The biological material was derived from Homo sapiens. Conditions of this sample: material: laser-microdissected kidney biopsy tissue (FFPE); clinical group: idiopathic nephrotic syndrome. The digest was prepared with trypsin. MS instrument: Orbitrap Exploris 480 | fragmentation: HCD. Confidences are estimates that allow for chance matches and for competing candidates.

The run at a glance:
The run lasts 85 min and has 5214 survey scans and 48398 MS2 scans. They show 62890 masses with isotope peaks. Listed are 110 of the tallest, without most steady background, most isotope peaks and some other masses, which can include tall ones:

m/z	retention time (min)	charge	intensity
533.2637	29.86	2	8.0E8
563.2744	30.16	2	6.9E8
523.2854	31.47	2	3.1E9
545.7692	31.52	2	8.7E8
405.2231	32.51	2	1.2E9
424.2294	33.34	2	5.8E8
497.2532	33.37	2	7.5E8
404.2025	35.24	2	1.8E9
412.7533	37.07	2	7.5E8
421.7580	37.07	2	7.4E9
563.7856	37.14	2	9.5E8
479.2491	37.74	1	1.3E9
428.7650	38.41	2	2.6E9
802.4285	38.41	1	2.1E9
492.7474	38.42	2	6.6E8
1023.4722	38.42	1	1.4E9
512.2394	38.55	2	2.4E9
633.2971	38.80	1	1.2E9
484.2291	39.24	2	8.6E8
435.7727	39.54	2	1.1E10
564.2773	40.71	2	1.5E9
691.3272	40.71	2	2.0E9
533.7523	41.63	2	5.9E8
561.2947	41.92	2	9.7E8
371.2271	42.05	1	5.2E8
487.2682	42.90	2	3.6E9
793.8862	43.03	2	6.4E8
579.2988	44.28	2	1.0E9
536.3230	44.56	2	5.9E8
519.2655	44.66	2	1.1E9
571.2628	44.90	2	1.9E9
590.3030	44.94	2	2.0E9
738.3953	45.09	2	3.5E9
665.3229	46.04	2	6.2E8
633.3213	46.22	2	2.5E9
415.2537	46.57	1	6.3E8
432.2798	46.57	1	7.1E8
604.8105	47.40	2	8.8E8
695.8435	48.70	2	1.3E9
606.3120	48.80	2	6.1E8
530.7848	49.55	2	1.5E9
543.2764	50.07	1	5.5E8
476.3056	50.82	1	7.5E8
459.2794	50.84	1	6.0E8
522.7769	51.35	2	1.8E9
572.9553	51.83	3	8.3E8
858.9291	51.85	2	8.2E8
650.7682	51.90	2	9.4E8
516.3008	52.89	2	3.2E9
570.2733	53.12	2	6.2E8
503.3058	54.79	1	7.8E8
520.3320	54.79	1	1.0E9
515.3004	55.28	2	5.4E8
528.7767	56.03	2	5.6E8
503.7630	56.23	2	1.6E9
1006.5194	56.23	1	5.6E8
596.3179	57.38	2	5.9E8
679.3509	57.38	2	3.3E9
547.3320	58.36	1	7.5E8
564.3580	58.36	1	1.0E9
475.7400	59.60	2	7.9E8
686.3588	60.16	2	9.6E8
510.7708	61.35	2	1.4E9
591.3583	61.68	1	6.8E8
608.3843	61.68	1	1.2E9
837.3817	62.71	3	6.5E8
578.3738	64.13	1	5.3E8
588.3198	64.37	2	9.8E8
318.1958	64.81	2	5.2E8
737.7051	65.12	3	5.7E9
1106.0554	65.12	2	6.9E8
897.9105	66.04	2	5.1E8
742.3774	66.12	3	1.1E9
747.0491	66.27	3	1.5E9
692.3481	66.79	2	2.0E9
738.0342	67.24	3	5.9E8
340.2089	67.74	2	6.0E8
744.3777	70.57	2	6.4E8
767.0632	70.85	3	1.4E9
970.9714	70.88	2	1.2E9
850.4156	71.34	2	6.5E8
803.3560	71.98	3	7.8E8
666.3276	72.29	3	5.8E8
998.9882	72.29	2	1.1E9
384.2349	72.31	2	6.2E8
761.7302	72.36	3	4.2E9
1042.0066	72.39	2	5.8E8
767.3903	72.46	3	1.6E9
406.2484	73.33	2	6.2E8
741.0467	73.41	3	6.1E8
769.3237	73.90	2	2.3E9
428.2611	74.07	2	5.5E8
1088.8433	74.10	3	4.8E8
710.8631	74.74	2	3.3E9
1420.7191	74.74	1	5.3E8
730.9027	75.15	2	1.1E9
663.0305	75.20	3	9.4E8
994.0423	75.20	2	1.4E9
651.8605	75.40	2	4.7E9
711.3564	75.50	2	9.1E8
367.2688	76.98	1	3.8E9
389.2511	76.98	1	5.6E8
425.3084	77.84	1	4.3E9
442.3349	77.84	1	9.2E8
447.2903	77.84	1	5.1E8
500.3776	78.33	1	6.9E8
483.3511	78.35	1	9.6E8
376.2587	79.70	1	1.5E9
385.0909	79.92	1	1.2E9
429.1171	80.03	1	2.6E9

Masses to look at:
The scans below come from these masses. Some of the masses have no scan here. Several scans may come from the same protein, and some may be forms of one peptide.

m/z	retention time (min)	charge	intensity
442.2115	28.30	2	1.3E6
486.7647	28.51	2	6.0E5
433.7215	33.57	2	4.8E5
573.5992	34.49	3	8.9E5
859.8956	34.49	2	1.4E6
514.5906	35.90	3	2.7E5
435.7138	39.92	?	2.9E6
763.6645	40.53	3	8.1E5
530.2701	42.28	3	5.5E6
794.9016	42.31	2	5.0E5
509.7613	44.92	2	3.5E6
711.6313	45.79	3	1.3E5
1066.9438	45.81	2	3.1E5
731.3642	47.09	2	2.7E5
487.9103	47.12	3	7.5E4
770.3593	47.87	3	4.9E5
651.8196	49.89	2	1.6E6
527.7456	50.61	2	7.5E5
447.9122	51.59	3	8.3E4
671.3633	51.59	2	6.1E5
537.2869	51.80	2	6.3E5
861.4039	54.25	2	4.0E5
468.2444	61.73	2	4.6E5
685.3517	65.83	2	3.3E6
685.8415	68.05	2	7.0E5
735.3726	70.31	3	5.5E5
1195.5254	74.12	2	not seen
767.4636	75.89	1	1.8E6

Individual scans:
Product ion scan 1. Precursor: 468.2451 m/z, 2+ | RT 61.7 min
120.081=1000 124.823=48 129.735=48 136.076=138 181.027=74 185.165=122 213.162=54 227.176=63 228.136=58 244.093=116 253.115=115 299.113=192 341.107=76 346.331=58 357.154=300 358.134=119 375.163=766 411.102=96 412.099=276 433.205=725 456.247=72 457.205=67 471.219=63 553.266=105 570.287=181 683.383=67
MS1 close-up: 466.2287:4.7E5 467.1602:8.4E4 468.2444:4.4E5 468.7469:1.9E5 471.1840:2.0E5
Potential peptides:
#1 LVDQNIFS, 60%
Ions assigned:
imm(F) 120.081
a2 185.165
b2 213.162
y2 253.115
b4 456.247
internal VDQN 457.205
internal DQNI 471.219
b5-NH3 553.266
b5 570.287
b6 683.383

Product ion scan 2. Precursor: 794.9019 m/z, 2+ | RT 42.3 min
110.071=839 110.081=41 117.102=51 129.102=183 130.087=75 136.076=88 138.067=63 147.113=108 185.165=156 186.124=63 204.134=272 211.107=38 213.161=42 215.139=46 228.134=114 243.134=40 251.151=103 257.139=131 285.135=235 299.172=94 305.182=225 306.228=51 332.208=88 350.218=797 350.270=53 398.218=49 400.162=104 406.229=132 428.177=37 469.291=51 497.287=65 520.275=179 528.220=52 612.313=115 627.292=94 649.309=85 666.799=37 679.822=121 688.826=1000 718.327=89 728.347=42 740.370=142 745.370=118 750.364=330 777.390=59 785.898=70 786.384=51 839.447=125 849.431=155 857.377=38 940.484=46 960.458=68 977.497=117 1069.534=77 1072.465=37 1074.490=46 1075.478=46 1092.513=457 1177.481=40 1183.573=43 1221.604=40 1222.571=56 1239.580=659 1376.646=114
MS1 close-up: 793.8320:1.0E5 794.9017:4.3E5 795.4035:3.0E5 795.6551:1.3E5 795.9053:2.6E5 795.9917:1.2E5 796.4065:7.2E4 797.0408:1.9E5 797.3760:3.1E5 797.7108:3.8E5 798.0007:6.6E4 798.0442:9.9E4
Potential peptides:
#1 VLHFDQVTENTTGK, 99%
Ions assigned:
imm(H) 110.071
y1-H2O 129.102
y1-NH3 130.087
y1 147.113
a2 185.165
y2-H2O 186.124
y2 204.134
b2 213.161
internal QV 228.134
internal LH 251.151
internal HF-CO 257.139
internal HF 285.135
y3 305.182
b3-H2O 332.208
b3 350.218
internal LHF 398.218
internal HFD 400.162
y4 406.229
a4 469.291
b4 497.287
y5 520.275
internal HFDQ 528.220
b5 612.313
y6 649.309
y12-H2O^2 679.822
y12^2 688.826
b6 740.370
y13^2 745.370
y7 750.364
prec-H2O^2 785.898
prec-NH3^2 786.384
b7 839.447
y8 849.431
b8 940.484
y9-NH3 960.458
y9 977.497
b9 1069.534
y10-NH3 1075.478
y10 1092.513
b10 1183.573
y11-NH3 1222.571
y11 1239.580
y12 1376.646

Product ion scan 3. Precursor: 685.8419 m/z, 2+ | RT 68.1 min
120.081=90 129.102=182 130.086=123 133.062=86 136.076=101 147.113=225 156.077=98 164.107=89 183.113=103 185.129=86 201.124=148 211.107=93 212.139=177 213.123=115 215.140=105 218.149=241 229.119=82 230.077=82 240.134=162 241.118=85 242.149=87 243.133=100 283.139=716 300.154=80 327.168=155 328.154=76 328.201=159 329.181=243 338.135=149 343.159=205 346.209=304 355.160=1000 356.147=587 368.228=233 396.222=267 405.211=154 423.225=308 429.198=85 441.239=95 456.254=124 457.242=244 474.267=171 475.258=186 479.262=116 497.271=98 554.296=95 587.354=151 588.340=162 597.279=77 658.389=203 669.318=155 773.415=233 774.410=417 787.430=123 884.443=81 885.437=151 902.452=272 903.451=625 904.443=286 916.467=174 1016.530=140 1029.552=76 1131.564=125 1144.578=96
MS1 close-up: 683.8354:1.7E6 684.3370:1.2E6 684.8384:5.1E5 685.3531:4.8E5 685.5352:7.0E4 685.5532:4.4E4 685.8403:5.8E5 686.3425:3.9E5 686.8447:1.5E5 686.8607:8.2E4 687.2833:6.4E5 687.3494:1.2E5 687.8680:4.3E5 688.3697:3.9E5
Potential peptides:
#1 PEEIDAQLQAEK, 95%
Ions assigned:
y1-H2O 129.102
y1-NH3 130.086
y1 147.113
internal IDA 300.154
a3 328.154
y3-H2O 329.181
b3-H2O 338.135
b3 356.147
internal EIDA 429.198
y4-H2O 457.242
y4 475.258
y5 588.340
y7 787.430
y8-H2O 884.443
y8-NH3 885.437
y8 902.452
y10 1144.578

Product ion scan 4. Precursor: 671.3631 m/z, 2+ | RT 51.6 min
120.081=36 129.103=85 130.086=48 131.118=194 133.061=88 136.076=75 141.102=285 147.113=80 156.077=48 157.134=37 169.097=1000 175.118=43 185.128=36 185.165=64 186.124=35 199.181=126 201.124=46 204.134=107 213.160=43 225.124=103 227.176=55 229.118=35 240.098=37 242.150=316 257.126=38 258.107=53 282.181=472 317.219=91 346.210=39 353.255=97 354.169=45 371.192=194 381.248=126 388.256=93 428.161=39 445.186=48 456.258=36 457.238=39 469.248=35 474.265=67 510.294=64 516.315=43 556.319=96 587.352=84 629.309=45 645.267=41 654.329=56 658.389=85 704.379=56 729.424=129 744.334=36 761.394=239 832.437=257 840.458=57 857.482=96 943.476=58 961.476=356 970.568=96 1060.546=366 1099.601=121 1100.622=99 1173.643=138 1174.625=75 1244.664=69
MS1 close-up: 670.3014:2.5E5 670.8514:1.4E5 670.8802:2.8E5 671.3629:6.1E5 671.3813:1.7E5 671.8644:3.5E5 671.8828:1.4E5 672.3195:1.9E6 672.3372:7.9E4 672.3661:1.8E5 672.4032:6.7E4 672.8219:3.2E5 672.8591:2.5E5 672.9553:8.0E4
Potential peptides:
#1 PAIVEAGGMQALGK, 99%
Ions assigned:
y1-H2O 129.103
y1-NH3 130.086
a2 141.102
y1 147.113
internal AI-CO 157.134
b2 169.097
internal AI 185.128
internal IV-CO 185.165
y2-H2O 186.124
internal VE-CO 201.124
y2 204.134
internal IV 213.160
internal VE 229.118
internal EAG-H2O 240.098
internal ALG 242.150
internal EAG 258.107
b3 282.181
y3 317.219
a4 353.255
b4 381.248
y4 388.256
b5 510.294
y5 516.315
y7 704.379
y8 761.394
y9 832.437
y10-H2O 943.476
y10 961.476
y11 1060.546
y12 1173.643
y13 1244.664

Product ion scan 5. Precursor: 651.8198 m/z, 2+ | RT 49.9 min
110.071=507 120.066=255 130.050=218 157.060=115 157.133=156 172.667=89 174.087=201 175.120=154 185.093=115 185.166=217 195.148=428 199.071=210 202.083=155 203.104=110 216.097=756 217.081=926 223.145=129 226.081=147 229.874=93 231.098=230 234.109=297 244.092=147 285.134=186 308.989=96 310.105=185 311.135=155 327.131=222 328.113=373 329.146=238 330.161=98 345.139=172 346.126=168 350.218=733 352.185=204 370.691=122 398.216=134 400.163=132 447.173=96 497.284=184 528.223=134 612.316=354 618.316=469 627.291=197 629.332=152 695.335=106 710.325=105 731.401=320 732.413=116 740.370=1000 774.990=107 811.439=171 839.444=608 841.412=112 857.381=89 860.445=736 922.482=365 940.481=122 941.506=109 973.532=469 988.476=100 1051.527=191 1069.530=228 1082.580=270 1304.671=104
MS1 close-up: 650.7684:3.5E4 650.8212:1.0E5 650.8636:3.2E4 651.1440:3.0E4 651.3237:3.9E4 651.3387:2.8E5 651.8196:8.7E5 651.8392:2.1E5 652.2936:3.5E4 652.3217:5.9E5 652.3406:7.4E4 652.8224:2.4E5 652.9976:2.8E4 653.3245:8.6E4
Relative to scan 2, the neutral mass is about 286.16 Da lighter. The peaks in common include that scan's b3, b4, b5, b6, b7, b8 and b9. Moved by the same mass: that scan's y4 to 120.066 (y1 here), y5 to 234.109 (y2 here).
Potential peptides:
#1 VLHFDQVTENT, 99%
Ions assigned:
imm(H) 110.071
y1 120.066
a2 185.166
b2-H2O 195.148
internal TE-CO 203.104
y2-H2O 216.097
y2-NH3 217.081
internal TE 231.098
y2 234.109
internal DQ 244.092
internal HF 285.134
y3-H2O 345.139
y3-NH3 346.126
b3 350.218
b6^2 370.691
internal LHF 398.216
internal HFD 400.163
y4-NH3 447.173
b4 497.284
internal HFDQ 528.223
b5 612.316
b6 740.370
b7 839.444
b8-H2O 922.482
b8 940.481
b9-H2O 1051.527
b9 1069.530

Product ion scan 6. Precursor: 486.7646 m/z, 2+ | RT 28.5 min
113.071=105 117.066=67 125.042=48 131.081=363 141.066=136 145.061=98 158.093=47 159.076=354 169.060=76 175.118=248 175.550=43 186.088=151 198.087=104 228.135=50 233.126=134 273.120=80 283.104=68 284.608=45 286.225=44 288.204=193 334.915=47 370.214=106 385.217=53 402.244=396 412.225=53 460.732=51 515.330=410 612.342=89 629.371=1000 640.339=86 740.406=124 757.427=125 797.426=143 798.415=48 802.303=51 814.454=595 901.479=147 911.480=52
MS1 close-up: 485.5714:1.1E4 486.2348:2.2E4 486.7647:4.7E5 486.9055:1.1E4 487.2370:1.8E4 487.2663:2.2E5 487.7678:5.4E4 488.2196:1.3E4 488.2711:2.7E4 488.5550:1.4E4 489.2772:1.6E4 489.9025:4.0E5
Potential peptides:
#1 ASGQNLNLR, 99%
Ions assigned:
internal SG-CO 117.066
a2 131.081
b2-H2O 141.066
internal SG 145.061
y1-NH3 158.093
b2 159.076
y1 175.118
internal GQ 186.088
b3-H2O 198.087
internal NL 228.135
internal SGQ 273.120
y2 288.204
y3-NH3 385.217
y3 402.244
y4 515.330
y5-NH3 612.342
y5 629.371
y6-NH3 740.406
y6 757.427
y7-NH3 797.426
b8 798.415
y7 814.454
y8 901.479

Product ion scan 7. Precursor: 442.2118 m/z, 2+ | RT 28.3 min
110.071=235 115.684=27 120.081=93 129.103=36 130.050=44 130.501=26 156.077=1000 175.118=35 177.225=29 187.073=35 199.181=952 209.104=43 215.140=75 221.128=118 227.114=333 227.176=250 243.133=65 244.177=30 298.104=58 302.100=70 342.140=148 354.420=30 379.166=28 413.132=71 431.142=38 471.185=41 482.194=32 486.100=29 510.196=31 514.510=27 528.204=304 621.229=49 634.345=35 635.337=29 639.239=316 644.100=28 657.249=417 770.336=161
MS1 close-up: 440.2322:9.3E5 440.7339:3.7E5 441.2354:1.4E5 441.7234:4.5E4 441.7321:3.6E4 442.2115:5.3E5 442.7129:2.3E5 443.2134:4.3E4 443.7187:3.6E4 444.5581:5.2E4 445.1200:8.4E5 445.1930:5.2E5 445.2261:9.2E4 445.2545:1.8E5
Potential peptides:
#1 LLEGEDAH, 99%
Ions assigned:
imm(H) 110.071
y1 156.077
internal EG 187.073
a2 199.181
y2-H2O 209.104
internal LE-CO 215.140
y2 227.114
b2 227.176
internal LE 243.133
internal GED 302.100
y3 342.140
internal EGED 431.142
y4 471.185
y5-H2O 510.196
y5 528.204
y6-H2O 639.239
y6 657.249
y7 770.336

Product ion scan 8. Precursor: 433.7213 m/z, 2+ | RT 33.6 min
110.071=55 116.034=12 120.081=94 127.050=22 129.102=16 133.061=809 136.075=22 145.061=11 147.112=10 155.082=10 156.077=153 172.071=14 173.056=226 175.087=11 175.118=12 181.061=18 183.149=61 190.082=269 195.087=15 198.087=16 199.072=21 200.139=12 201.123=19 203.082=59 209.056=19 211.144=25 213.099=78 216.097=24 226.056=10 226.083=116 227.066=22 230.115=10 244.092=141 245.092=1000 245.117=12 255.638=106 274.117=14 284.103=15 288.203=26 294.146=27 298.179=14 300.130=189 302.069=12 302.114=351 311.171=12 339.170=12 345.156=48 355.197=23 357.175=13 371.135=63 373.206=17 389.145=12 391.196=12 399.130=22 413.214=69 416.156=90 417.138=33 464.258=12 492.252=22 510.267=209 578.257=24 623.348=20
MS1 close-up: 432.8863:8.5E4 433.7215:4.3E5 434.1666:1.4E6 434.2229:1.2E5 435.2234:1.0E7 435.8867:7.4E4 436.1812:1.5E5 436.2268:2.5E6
Potential peptides:
#1 ENLPISGH, 99%
Ions assigned:
imm(H) 110.071
y1 156.077
y2-H2O 195.087
y2 213.099
a2 216.097
b2-H2O 226.083
b2-NH3 227.066
b2 244.092
y5^2 255.638
y3 300.130
b3-H2O 339.170
internal PISG 355.197
b3 357.175
y4 413.214
y5-H2O 492.252
y5 510.267
y6 623.348

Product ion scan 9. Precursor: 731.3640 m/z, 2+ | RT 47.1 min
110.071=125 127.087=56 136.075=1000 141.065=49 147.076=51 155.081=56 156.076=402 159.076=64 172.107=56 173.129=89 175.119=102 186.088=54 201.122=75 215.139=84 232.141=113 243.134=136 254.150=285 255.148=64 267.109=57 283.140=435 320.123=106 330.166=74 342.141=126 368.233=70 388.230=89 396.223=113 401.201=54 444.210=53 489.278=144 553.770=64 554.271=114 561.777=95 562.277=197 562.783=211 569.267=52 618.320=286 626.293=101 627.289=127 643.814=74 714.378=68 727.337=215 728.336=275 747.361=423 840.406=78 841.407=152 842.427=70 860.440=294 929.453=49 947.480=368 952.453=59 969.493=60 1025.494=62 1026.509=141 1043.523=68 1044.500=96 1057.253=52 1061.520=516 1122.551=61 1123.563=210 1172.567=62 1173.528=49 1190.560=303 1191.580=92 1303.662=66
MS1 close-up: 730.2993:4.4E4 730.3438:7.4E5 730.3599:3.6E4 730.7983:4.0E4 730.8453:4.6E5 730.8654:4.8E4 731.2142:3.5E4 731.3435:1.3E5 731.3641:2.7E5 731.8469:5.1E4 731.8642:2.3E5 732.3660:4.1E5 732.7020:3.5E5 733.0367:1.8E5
Potential peptides:
#1 ASLENSLEETK(+27.99)GR, 90%
Ions assigned:
b2-H2O 141.065
b2 159.076
y1 175.119
y2 232.141
b3-H2O 254.150
internal SLE 330.166
y3 388.230
b4 401.201
internal SLEN 444.210
y4 489.278
y5 618.320
y11-NH3^2 643.814
y6 747.361
y7-H2O 842.427
y7 860.440
y8 947.480
y9-H2O 1043.523
y9-NH3 1044.500
y9 1061.520
y10-H2O 1172.567
y10-NH3 1173.528
y10 1190.560
y11 1303.662

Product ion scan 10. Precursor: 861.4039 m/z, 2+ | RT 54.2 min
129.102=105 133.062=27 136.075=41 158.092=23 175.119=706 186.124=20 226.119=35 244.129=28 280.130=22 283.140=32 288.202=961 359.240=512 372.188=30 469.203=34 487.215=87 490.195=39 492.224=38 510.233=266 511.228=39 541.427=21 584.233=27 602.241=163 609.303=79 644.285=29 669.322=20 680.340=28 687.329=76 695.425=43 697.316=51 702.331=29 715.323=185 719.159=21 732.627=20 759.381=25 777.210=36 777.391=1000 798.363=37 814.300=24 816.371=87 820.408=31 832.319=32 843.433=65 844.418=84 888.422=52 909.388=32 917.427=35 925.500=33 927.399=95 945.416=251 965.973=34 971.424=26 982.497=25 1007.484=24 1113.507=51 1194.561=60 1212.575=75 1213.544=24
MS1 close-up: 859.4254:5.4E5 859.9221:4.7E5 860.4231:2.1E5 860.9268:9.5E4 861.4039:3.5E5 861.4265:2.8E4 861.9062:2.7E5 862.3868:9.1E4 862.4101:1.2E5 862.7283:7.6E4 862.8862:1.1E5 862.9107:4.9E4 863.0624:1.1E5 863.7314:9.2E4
Potential peptides:
#1 AGDKDDITEPAVC(+47.98)ALR, 90%
Ions assigned:
y1-NH3 158.092
y1 175.119
internal DK 244.129
y2 288.202
y3 359.240
b4 372.188
b5-H2O 469.203
b5 487.215
internal PAVC(+47.98)A 490.195
y4-H2O 492.224
y4 510.233
b6-H2O 584.233
b6 602.241
y5 609.303
y6 680.340
a7 687.329
b7-H2O 697.316
b7 715.323
y7 777.391
b8-H2O 798.363
b8 816.371
y8-H2O 888.422
a9 917.427
b9-H2O 927.399
b9 945.416
y9 1007.484
b11 1113.507
b12-H2O 1194.561
b12 1212.575

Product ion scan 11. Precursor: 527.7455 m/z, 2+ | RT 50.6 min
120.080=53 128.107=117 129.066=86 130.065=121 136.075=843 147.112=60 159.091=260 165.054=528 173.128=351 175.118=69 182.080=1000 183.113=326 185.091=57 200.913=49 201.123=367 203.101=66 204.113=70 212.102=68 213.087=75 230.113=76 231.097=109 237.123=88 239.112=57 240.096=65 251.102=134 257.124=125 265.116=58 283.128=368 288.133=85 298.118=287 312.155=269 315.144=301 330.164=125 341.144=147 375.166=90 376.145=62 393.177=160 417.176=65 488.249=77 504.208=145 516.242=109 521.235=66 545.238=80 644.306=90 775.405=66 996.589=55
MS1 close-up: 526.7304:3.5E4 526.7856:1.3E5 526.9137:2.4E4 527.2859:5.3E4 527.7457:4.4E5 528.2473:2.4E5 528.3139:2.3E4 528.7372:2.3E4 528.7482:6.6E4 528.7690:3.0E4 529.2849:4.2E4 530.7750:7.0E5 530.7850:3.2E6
Potential peptides:
#1 VTEWQQTY, 99%
Ions assigned:
imm(Y) 136.075
imm(W) 159.091
a2 173.128
y1 182.080
b2-H2O 183.113
b2 201.123
internal TE-CO 203.101
internal QT-H2O 212.102
internal TE-H2O 213.087
internal QT 230.113
internal TE 231.097
internal QQ 257.124
y2-H2O 265.116
y2 283.128
b3-H2O 312.155
internal WQ 315.144
b3 330.164
y3-H2O 393.177
internal TEW 417.176
a4 488.249
b4 516.242
y4-H2O 521.235
b5 644.306

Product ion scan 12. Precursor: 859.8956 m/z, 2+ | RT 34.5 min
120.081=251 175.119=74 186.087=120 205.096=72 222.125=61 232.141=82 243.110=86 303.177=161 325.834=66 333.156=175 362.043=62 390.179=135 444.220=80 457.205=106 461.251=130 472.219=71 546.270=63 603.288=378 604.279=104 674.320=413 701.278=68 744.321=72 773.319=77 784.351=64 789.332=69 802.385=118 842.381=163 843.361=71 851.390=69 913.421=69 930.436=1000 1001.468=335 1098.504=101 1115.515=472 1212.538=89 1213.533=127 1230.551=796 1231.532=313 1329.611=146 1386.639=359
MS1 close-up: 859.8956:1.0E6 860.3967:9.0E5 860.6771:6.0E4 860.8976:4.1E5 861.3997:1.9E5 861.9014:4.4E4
Potential peptides:
#1 FGQGVDNAAGQAGNEAGR, 99%
Ions assigned:
imm(F) 120.081
y1 175.119
internal GQ 186.087
b2 205.096
y2 232.141
internal GQG 243.110
y3 303.177
b3 333.156
b4 390.179
y10-NH3^2 457.205
b5-NH3 472.219
y5 546.270
y6 603.288
b6 604.279
y7 674.320
b7-NH3 701.278
y8 802.385
b9-H2O 842.381
b9-NH3 843.361
prec-NH3^2 851.390
y10-NH3 913.421
y10 930.436
y11 1001.468
b12-H2O 1098.504
y12 1115.515
y13-H2O 1212.538
y13-NH3 1213.533
y13 1230.551
y14 1329.611
y15 1386.639

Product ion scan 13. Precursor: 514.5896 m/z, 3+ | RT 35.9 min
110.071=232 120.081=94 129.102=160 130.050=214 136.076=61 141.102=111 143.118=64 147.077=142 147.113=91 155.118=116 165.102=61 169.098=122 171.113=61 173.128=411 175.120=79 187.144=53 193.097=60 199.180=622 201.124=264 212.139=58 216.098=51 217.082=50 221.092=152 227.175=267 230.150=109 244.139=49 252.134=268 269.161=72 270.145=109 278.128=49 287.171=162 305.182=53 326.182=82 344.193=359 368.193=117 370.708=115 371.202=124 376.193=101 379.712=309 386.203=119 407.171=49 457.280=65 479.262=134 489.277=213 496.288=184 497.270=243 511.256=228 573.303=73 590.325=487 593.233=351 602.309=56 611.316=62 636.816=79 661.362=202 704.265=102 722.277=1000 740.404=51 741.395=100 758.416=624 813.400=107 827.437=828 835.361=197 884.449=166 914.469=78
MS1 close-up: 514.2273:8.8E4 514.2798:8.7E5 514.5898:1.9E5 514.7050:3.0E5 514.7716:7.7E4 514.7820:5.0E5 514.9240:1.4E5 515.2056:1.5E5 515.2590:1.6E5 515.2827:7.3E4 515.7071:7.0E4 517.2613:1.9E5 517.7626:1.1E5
Potential peptides:
#1 RLLEGEDAHLSSSQ, 85%
Ions assigned:
imm(H) 110.071
y1-NH3 130.050
y1 147.077
y2-H2O 216.098
y2-NH3 217.082
b9^2 511.256
b11-H2O^2 602.309
b11^2 611.316
b8 884.449

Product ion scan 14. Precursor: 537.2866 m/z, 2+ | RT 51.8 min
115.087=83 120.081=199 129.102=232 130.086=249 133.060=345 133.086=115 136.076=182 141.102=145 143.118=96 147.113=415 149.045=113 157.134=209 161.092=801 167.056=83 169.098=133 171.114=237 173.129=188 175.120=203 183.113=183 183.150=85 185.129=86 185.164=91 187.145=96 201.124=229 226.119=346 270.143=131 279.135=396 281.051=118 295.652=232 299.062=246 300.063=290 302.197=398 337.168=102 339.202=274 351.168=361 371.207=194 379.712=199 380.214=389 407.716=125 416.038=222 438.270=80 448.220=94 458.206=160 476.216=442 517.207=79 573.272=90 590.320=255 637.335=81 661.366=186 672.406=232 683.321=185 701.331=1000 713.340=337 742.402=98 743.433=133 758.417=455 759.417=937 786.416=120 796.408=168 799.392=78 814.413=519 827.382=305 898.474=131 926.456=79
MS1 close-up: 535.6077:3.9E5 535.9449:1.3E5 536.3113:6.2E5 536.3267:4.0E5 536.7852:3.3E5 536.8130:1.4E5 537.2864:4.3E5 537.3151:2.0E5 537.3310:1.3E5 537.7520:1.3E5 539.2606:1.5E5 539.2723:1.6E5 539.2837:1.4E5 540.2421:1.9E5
Potential peptides:
#1 ALM(+15.99)GSPQLVAA, 99%
Ions assigned:
a2 157.134
y2 161.092
b2 185.129
internal PQL 339.202
internal PQLV 438.270
a5 448.220
b5-H2O 458.206
b5 476.216
b6 573.272
b7-CH4SO 637.335
b7-H2O 683.321
b7 701.331
y8 742.402
a8 786.416
b8-H2O 796.408
b8 814.413

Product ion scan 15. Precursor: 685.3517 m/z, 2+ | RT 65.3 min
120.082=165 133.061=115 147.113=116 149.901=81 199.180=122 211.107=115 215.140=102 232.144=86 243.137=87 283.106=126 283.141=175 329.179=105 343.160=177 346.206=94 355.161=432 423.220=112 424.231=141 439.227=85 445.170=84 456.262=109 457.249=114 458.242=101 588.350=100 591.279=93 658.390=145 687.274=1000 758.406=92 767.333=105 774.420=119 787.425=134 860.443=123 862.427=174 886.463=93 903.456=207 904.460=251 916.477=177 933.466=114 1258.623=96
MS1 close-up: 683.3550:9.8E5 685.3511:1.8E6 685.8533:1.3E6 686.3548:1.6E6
Potential peptides: not identified

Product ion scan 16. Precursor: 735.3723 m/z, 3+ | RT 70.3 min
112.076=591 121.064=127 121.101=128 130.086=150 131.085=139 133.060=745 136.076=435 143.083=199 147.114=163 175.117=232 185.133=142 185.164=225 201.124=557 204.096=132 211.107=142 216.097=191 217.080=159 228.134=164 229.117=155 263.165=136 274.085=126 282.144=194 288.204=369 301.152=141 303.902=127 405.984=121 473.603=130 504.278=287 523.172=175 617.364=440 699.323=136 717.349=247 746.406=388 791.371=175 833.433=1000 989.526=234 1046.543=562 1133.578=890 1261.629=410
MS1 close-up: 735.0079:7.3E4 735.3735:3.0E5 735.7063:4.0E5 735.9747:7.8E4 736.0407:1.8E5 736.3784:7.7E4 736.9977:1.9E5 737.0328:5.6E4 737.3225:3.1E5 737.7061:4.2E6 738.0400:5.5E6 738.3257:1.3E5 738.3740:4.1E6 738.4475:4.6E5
Potential peptides:
#1 EVATNSELVQSGK(+27.99)SEISELR, 90%
Ions assigned:
y1 175.117
a2 201.124
b2-H2O 211.107
internal TN 216.097
internal SE 217.080
internal VQ 228.134
b2 229.117
b3-H2O 282.144
y2 288.204
internal SGK(+27.99) 301.152
y4 504.278
y5 617.364
y6 746.406
y7 833.433
y8 989.526
y9 1046.543
y10 1133.578
y11 1261.629

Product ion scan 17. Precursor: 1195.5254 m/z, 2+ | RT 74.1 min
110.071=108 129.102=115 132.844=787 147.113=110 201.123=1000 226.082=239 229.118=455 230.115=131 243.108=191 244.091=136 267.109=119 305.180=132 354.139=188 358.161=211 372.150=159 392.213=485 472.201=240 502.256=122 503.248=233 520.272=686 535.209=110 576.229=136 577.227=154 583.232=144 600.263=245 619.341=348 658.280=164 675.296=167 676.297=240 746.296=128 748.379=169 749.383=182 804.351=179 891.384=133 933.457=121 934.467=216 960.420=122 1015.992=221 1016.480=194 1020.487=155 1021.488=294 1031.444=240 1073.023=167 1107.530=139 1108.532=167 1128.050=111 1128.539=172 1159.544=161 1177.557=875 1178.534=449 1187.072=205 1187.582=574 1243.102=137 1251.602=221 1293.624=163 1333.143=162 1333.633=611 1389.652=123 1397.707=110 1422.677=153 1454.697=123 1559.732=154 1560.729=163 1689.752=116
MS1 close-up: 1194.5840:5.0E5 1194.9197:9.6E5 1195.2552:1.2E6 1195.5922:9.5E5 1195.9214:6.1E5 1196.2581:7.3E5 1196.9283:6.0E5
Potential peptides:
#1 EVYQ(+0.98)YM(+15.99)HETITVNGC(+57.02)PEFR, 35%
Ions assigned:
imm(H) 110.071
a2 201.123
b2 229.118
b13-H2O^2 804.351
y8-H2O 960.420
y11 1293.624
y12 1422.677
y13 1559.732
y13+i 1560.729
y14-NH3 1689.752

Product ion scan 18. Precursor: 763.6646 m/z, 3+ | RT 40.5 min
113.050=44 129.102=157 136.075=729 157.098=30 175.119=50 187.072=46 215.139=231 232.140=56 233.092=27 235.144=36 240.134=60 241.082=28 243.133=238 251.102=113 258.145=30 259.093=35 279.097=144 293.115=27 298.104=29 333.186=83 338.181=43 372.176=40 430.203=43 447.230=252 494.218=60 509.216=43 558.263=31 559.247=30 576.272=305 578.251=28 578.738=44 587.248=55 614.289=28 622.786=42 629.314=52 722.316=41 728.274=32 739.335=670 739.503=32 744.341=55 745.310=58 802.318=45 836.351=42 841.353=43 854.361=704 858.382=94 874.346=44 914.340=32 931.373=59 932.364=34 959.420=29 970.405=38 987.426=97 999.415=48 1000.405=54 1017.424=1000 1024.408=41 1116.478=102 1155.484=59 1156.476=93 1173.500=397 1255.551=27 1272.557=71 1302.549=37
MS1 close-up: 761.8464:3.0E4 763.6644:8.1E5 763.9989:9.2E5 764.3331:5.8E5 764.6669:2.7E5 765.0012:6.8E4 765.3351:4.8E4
Potential peptides:
#1 LEEKEDNEEGVYDYENTGR, 99%
Ions assigned:
internal GV-CO 129.102
imm(Y) 136.075
internal GV 157.098
y1 175.119
internal EG 187.072
a2 215.139
y2 232.140
internal EK-H2O 240.134
internal EE-H2O 241.082
b2 243.133
internal YD-CO 251.102
internal EK 258.145
internal EE 259.093
internal YD 279.097
internal YE 293.115
y3 333.186
b3 372.176
y4-NH3 430.203
y4 447.230
b8^2 494.218
y8^2 509.216
y5-H2O 558.263
y5-NH3 559.247
y5 576.272
b10-NH3^2 578.738
b10^2 587.248
b5 629.314
y6-NH3 722.316
y6 739.335
b6 744.341
y7-H2O 836.351
b7-NH3 841.353
y7 854.361
b7 858.382
b8-NH3 970.405
b8 987.426
y8-H2O 999.415
y8-NH3 1000.405
y8 1017.424
b10-H2O 1155.484
b11 1272.557
y11 1302.549

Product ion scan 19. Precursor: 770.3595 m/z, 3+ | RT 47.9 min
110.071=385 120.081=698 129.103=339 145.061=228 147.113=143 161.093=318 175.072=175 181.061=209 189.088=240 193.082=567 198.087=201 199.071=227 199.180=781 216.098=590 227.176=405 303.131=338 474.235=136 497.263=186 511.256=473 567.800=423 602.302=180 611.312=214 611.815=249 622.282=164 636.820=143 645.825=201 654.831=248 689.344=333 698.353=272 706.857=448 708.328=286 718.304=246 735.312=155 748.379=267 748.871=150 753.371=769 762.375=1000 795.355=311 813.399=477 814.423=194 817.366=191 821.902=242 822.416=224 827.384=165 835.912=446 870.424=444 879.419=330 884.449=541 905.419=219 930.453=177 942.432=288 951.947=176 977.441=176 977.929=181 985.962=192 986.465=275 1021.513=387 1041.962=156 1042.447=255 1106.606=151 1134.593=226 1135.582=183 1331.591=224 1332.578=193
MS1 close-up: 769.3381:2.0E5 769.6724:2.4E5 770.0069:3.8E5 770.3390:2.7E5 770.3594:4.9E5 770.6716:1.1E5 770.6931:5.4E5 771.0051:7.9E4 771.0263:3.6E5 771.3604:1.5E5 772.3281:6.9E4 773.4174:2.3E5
Compared with scan 13, this peptide measures about 767.31 Da heavier. Shared peaks include scan 13's b8, b9^2 and b11^2.
Potential peptides:
#1 RLLEGEDAHLSSSQFSSGSQSS, 99%
Ions assigned:
imm(H) 110.071
imm(F) 120.081
internal SG 145.061
y2-H2O 175.072
y2 193.082
internal SQ-H2O 198.087
internal LL-CO 199.180
internal SQ 216.098
internal LL 227.176
y3-H2O 303.131
b9^2 511.256
b10^2 567.800
b11-H2O^2 602.302
b11^2 611.312
b11^2+i 611.815
b12-H2O^2 645.825
b12^2 654.831
b13-H2O^2 689.344
b13^2 698.353
b14-H2O^2 753.371
b14^2 762.375
b7 813.399
b15^2 835.912
b16-H2O^2 870.424
b16^2 879.419
b8 884.449
b19-H2O^2 985.962
b19-NH3^2 986.465
b9 1021.513
b10 1134.593

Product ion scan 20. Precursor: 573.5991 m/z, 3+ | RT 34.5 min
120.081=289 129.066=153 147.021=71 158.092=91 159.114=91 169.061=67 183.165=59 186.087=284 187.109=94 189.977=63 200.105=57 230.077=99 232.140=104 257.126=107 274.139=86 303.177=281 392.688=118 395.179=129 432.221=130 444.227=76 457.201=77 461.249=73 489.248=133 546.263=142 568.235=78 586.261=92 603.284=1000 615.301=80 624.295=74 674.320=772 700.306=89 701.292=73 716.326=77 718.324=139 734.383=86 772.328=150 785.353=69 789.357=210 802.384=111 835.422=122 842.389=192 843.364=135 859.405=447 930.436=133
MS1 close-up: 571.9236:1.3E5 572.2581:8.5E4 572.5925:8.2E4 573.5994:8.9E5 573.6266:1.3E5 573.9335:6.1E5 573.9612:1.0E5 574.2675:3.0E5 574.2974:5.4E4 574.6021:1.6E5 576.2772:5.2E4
Same neutral mass as scan 12, at another charge and at about the same time. Recurring here: scan 12's y2, y3, y5, y6, y7, y8 and y10.
Potential peptides:
#1 FGQGVDNAAGQAGNEAGR, 99%
Ions assigned:
imm(F) 120.081
internal AG 129.066
y1-NH3 158.092
internal GQ 186.087
internal QA 200.105
internal DN 230.077
y2 232.140
internal NAA 257.126
y3 303.177
y8-H2O^2 392.688
y4 432.221
y10-NH3^2 457.201
a5 461.249
b5 489.248
y5 546.263
b6-H2O 586.261
y6 603.284
y7 674.320
b7-H2O 700.306
b7-NH3 701.292
b7 718.324
b8-NH3 772.328
y8-NH3 785.353
b8 789.357
y8 802.384
b9-H2O 842.389
b9-NH3 843.364
y9 859.405
y10 930.436

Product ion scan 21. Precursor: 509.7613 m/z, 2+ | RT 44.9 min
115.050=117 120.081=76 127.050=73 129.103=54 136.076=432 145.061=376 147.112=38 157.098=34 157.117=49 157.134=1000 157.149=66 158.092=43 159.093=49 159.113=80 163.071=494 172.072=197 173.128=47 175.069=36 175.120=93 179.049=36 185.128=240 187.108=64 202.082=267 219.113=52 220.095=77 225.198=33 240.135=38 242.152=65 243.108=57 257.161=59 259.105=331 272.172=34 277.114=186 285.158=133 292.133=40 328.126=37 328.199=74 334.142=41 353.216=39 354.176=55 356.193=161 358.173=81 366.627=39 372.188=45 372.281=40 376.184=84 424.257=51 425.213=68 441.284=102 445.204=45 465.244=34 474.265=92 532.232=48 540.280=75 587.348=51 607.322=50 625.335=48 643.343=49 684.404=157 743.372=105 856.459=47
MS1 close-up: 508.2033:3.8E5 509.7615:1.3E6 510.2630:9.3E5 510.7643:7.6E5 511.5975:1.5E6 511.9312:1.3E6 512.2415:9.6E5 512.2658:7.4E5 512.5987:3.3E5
Potential peptides:
#1 AIGGGLSSVGGGS, 99%
Ions assigned:
internal GG 115.050
internal VG-CO 129.103
y2-H2O 145.061
internal VG 157.098
a2 157.134
internal SV-CO 159.113
y2 163.071
internal GGG 172.072
b2 185.128
internal SV 187.108
y3-H2O 202.082
y3 220.095
b3 242.152
y4-H2O 259.105
y4 277.114
internal IGGG 285.158
a5 328.199
b5 356.193
y5-H2O 358.173
y5 376.184
y6-H2O 445.204
y7-H2O 532.232
b8-H2O 625.335
b8 643.343
b11 856.459

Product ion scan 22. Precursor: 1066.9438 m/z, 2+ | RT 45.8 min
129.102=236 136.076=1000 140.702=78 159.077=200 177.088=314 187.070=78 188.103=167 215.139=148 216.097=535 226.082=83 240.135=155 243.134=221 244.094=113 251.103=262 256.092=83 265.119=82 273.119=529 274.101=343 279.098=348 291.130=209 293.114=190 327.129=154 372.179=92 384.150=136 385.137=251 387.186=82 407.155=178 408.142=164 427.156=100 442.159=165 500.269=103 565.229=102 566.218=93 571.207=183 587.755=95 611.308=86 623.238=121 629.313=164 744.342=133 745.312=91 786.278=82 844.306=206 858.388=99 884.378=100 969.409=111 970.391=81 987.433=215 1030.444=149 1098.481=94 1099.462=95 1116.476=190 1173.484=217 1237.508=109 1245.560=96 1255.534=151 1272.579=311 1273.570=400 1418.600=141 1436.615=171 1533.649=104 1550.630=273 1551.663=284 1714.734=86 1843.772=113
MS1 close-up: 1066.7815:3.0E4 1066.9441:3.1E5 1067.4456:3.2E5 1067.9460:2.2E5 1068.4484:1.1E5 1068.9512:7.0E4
Compared with scan 18, this peptide measures about 156.10 Da lighter. The peaks in common include scan 18's b2, b3, b5, b6, b7, b8 and b11. Shifted by that mass: that scan's y3 to 177.088 (y2 here), y4 to 291.130 (y3 here).
Potential peptides:
#1 LEEKEDNEEGVYDYENTG, 99%
Ions assigned:
imm(Y) 136.076
y2-H2O 159.077
y2 177.088
internal EG 187.070
internal NT-CO 188.103
a2 215.139
internal NT 216.097
internal NE-H2O 226.082
b2 243.134
internal NE 244.094
internal YD-CO 251.103
internal YE-CO 265.119
y3-H2O 273.119
y3-NH3 274.101
internal YD 279.098
y3 291.130
internal YE 293.114
b3 372.179
internal EEK 387.186
internal YEN 407.155
internal DYE 408.142
internal YDY 442.159
b4 500.269
y5-H2O 565.229
y5-NH3 566.218
internal YDYE 571.207
b5-H2O 611.308
b5 629.313
b6 744.342
y7-NH3 844.306
b7 858.388
b8-H2O 969.409
b8-NH3 970.391
b8 987.433
b9-NH3 1099.462
b9 1116.476
b10 1173.484
b11-NH3 1255.534
b11 1272.579
b12-NH3 1418.600
b13-NH3 1533.649
b13 1550.630

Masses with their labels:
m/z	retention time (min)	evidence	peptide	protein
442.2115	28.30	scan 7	LLEGEDAH	KRT14 (or a close relative), a contaminant
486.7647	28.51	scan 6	ASGQNLNLR	TGM1
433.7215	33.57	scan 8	ENLPISGH	FLG, a contaminant
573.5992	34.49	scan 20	FGQGVDNAAGQAGNEAGR	SBSN
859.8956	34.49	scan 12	FGQGVDNAAGQAGNEAGR	SBSN
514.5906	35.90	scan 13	RLLEGEDAHLSSSQ	KRT14 (or a close relative), a contaminant
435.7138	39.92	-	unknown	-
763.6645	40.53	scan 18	LEEKEDNEEGVYDYENTGR	FLG, a contaminant
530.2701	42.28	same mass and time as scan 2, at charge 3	VLHFDQVTENTTGK	SERPINB3
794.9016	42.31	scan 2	VLHFDQVTENTTGK	SERPINB3
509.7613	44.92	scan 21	AIGGGLSSVGGGS	KRT6C (or a close relative), a contaminant
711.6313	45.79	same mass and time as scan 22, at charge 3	LEEKEDNEEGVYDYENTG	FLG, a contaminant
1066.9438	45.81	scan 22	LEEKEDNEEGVYDYENTG	FLG, a contaminant
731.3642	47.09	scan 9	ASLENSLEETK(+27.99)GR	KRT14 (or a close relative), a contaminant
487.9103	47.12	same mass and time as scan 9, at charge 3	ASLENSLEETK(+27.99)GR	KRT14 (or a close relative), a contaminant
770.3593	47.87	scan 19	RLLEGEDAHLSSSQFSSGSQSS	KRT14 (or a close relative), a contaminant
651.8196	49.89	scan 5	VLHFDQVTENT	SERPINB3 (or a close relative)
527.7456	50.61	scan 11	VTEWQQTY	JUP
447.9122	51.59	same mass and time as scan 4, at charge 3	PAIVEAGGMQALGK	JUP
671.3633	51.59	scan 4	PAIVEAGGMQALGK	JUP
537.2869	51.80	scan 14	ALM(+15.99)GSPQLVAA	JUP
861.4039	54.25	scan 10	AGDKDDITEPAVC(+47.98)ALR	JUP
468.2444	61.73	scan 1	LVDQNIFS (uncertain)	CTSD, if the peptide is right
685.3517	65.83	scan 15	unknown	-
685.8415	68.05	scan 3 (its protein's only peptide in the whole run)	PEEIDAQLQAEK	PDAP1 (rests on one peptide)
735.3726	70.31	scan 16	EVATNSELVQSGK(+27.99)SEISELR	KRT14 (or a close relative), a contaminant
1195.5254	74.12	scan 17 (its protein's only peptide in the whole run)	EVYQ(+0.98)YM(+15.99)HETITVNGC(+57.02)PEFR (only a guess)	LIN7A, if the peptide is right (rests on one peptide)
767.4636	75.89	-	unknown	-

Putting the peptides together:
- Scans 2 and 5: 2 peptides of Serpin B3 (SERPINB3, P29508). These scans cover residues 56-69 of its 390 residues. 1 of the peptides could also come from a close relative.
- Scans 4, 10, 11 and 14: 4 peptides of Junction plakoglobin (JUP, P14923). These scans cover residues 13-20, 178-188, 346-359 and 445-460 of its 745 residues.
- Scans 7, 9, 13, 16 and 19: 5 peptides of Keratin, type I cytoskeletal 14 (KRT14, P02533), a common contaminant. These scans cover residues 316-335, 353-365 and 417-438 of its 472 residues. 3 of the peptides could also come from a close relative.
- Scans 8, 18 and 22: 3 peptides of Filaggrin (FLG, P20930), a common contaminant. These scans cover residues 92-99 and 204-222 of its 4061 residues.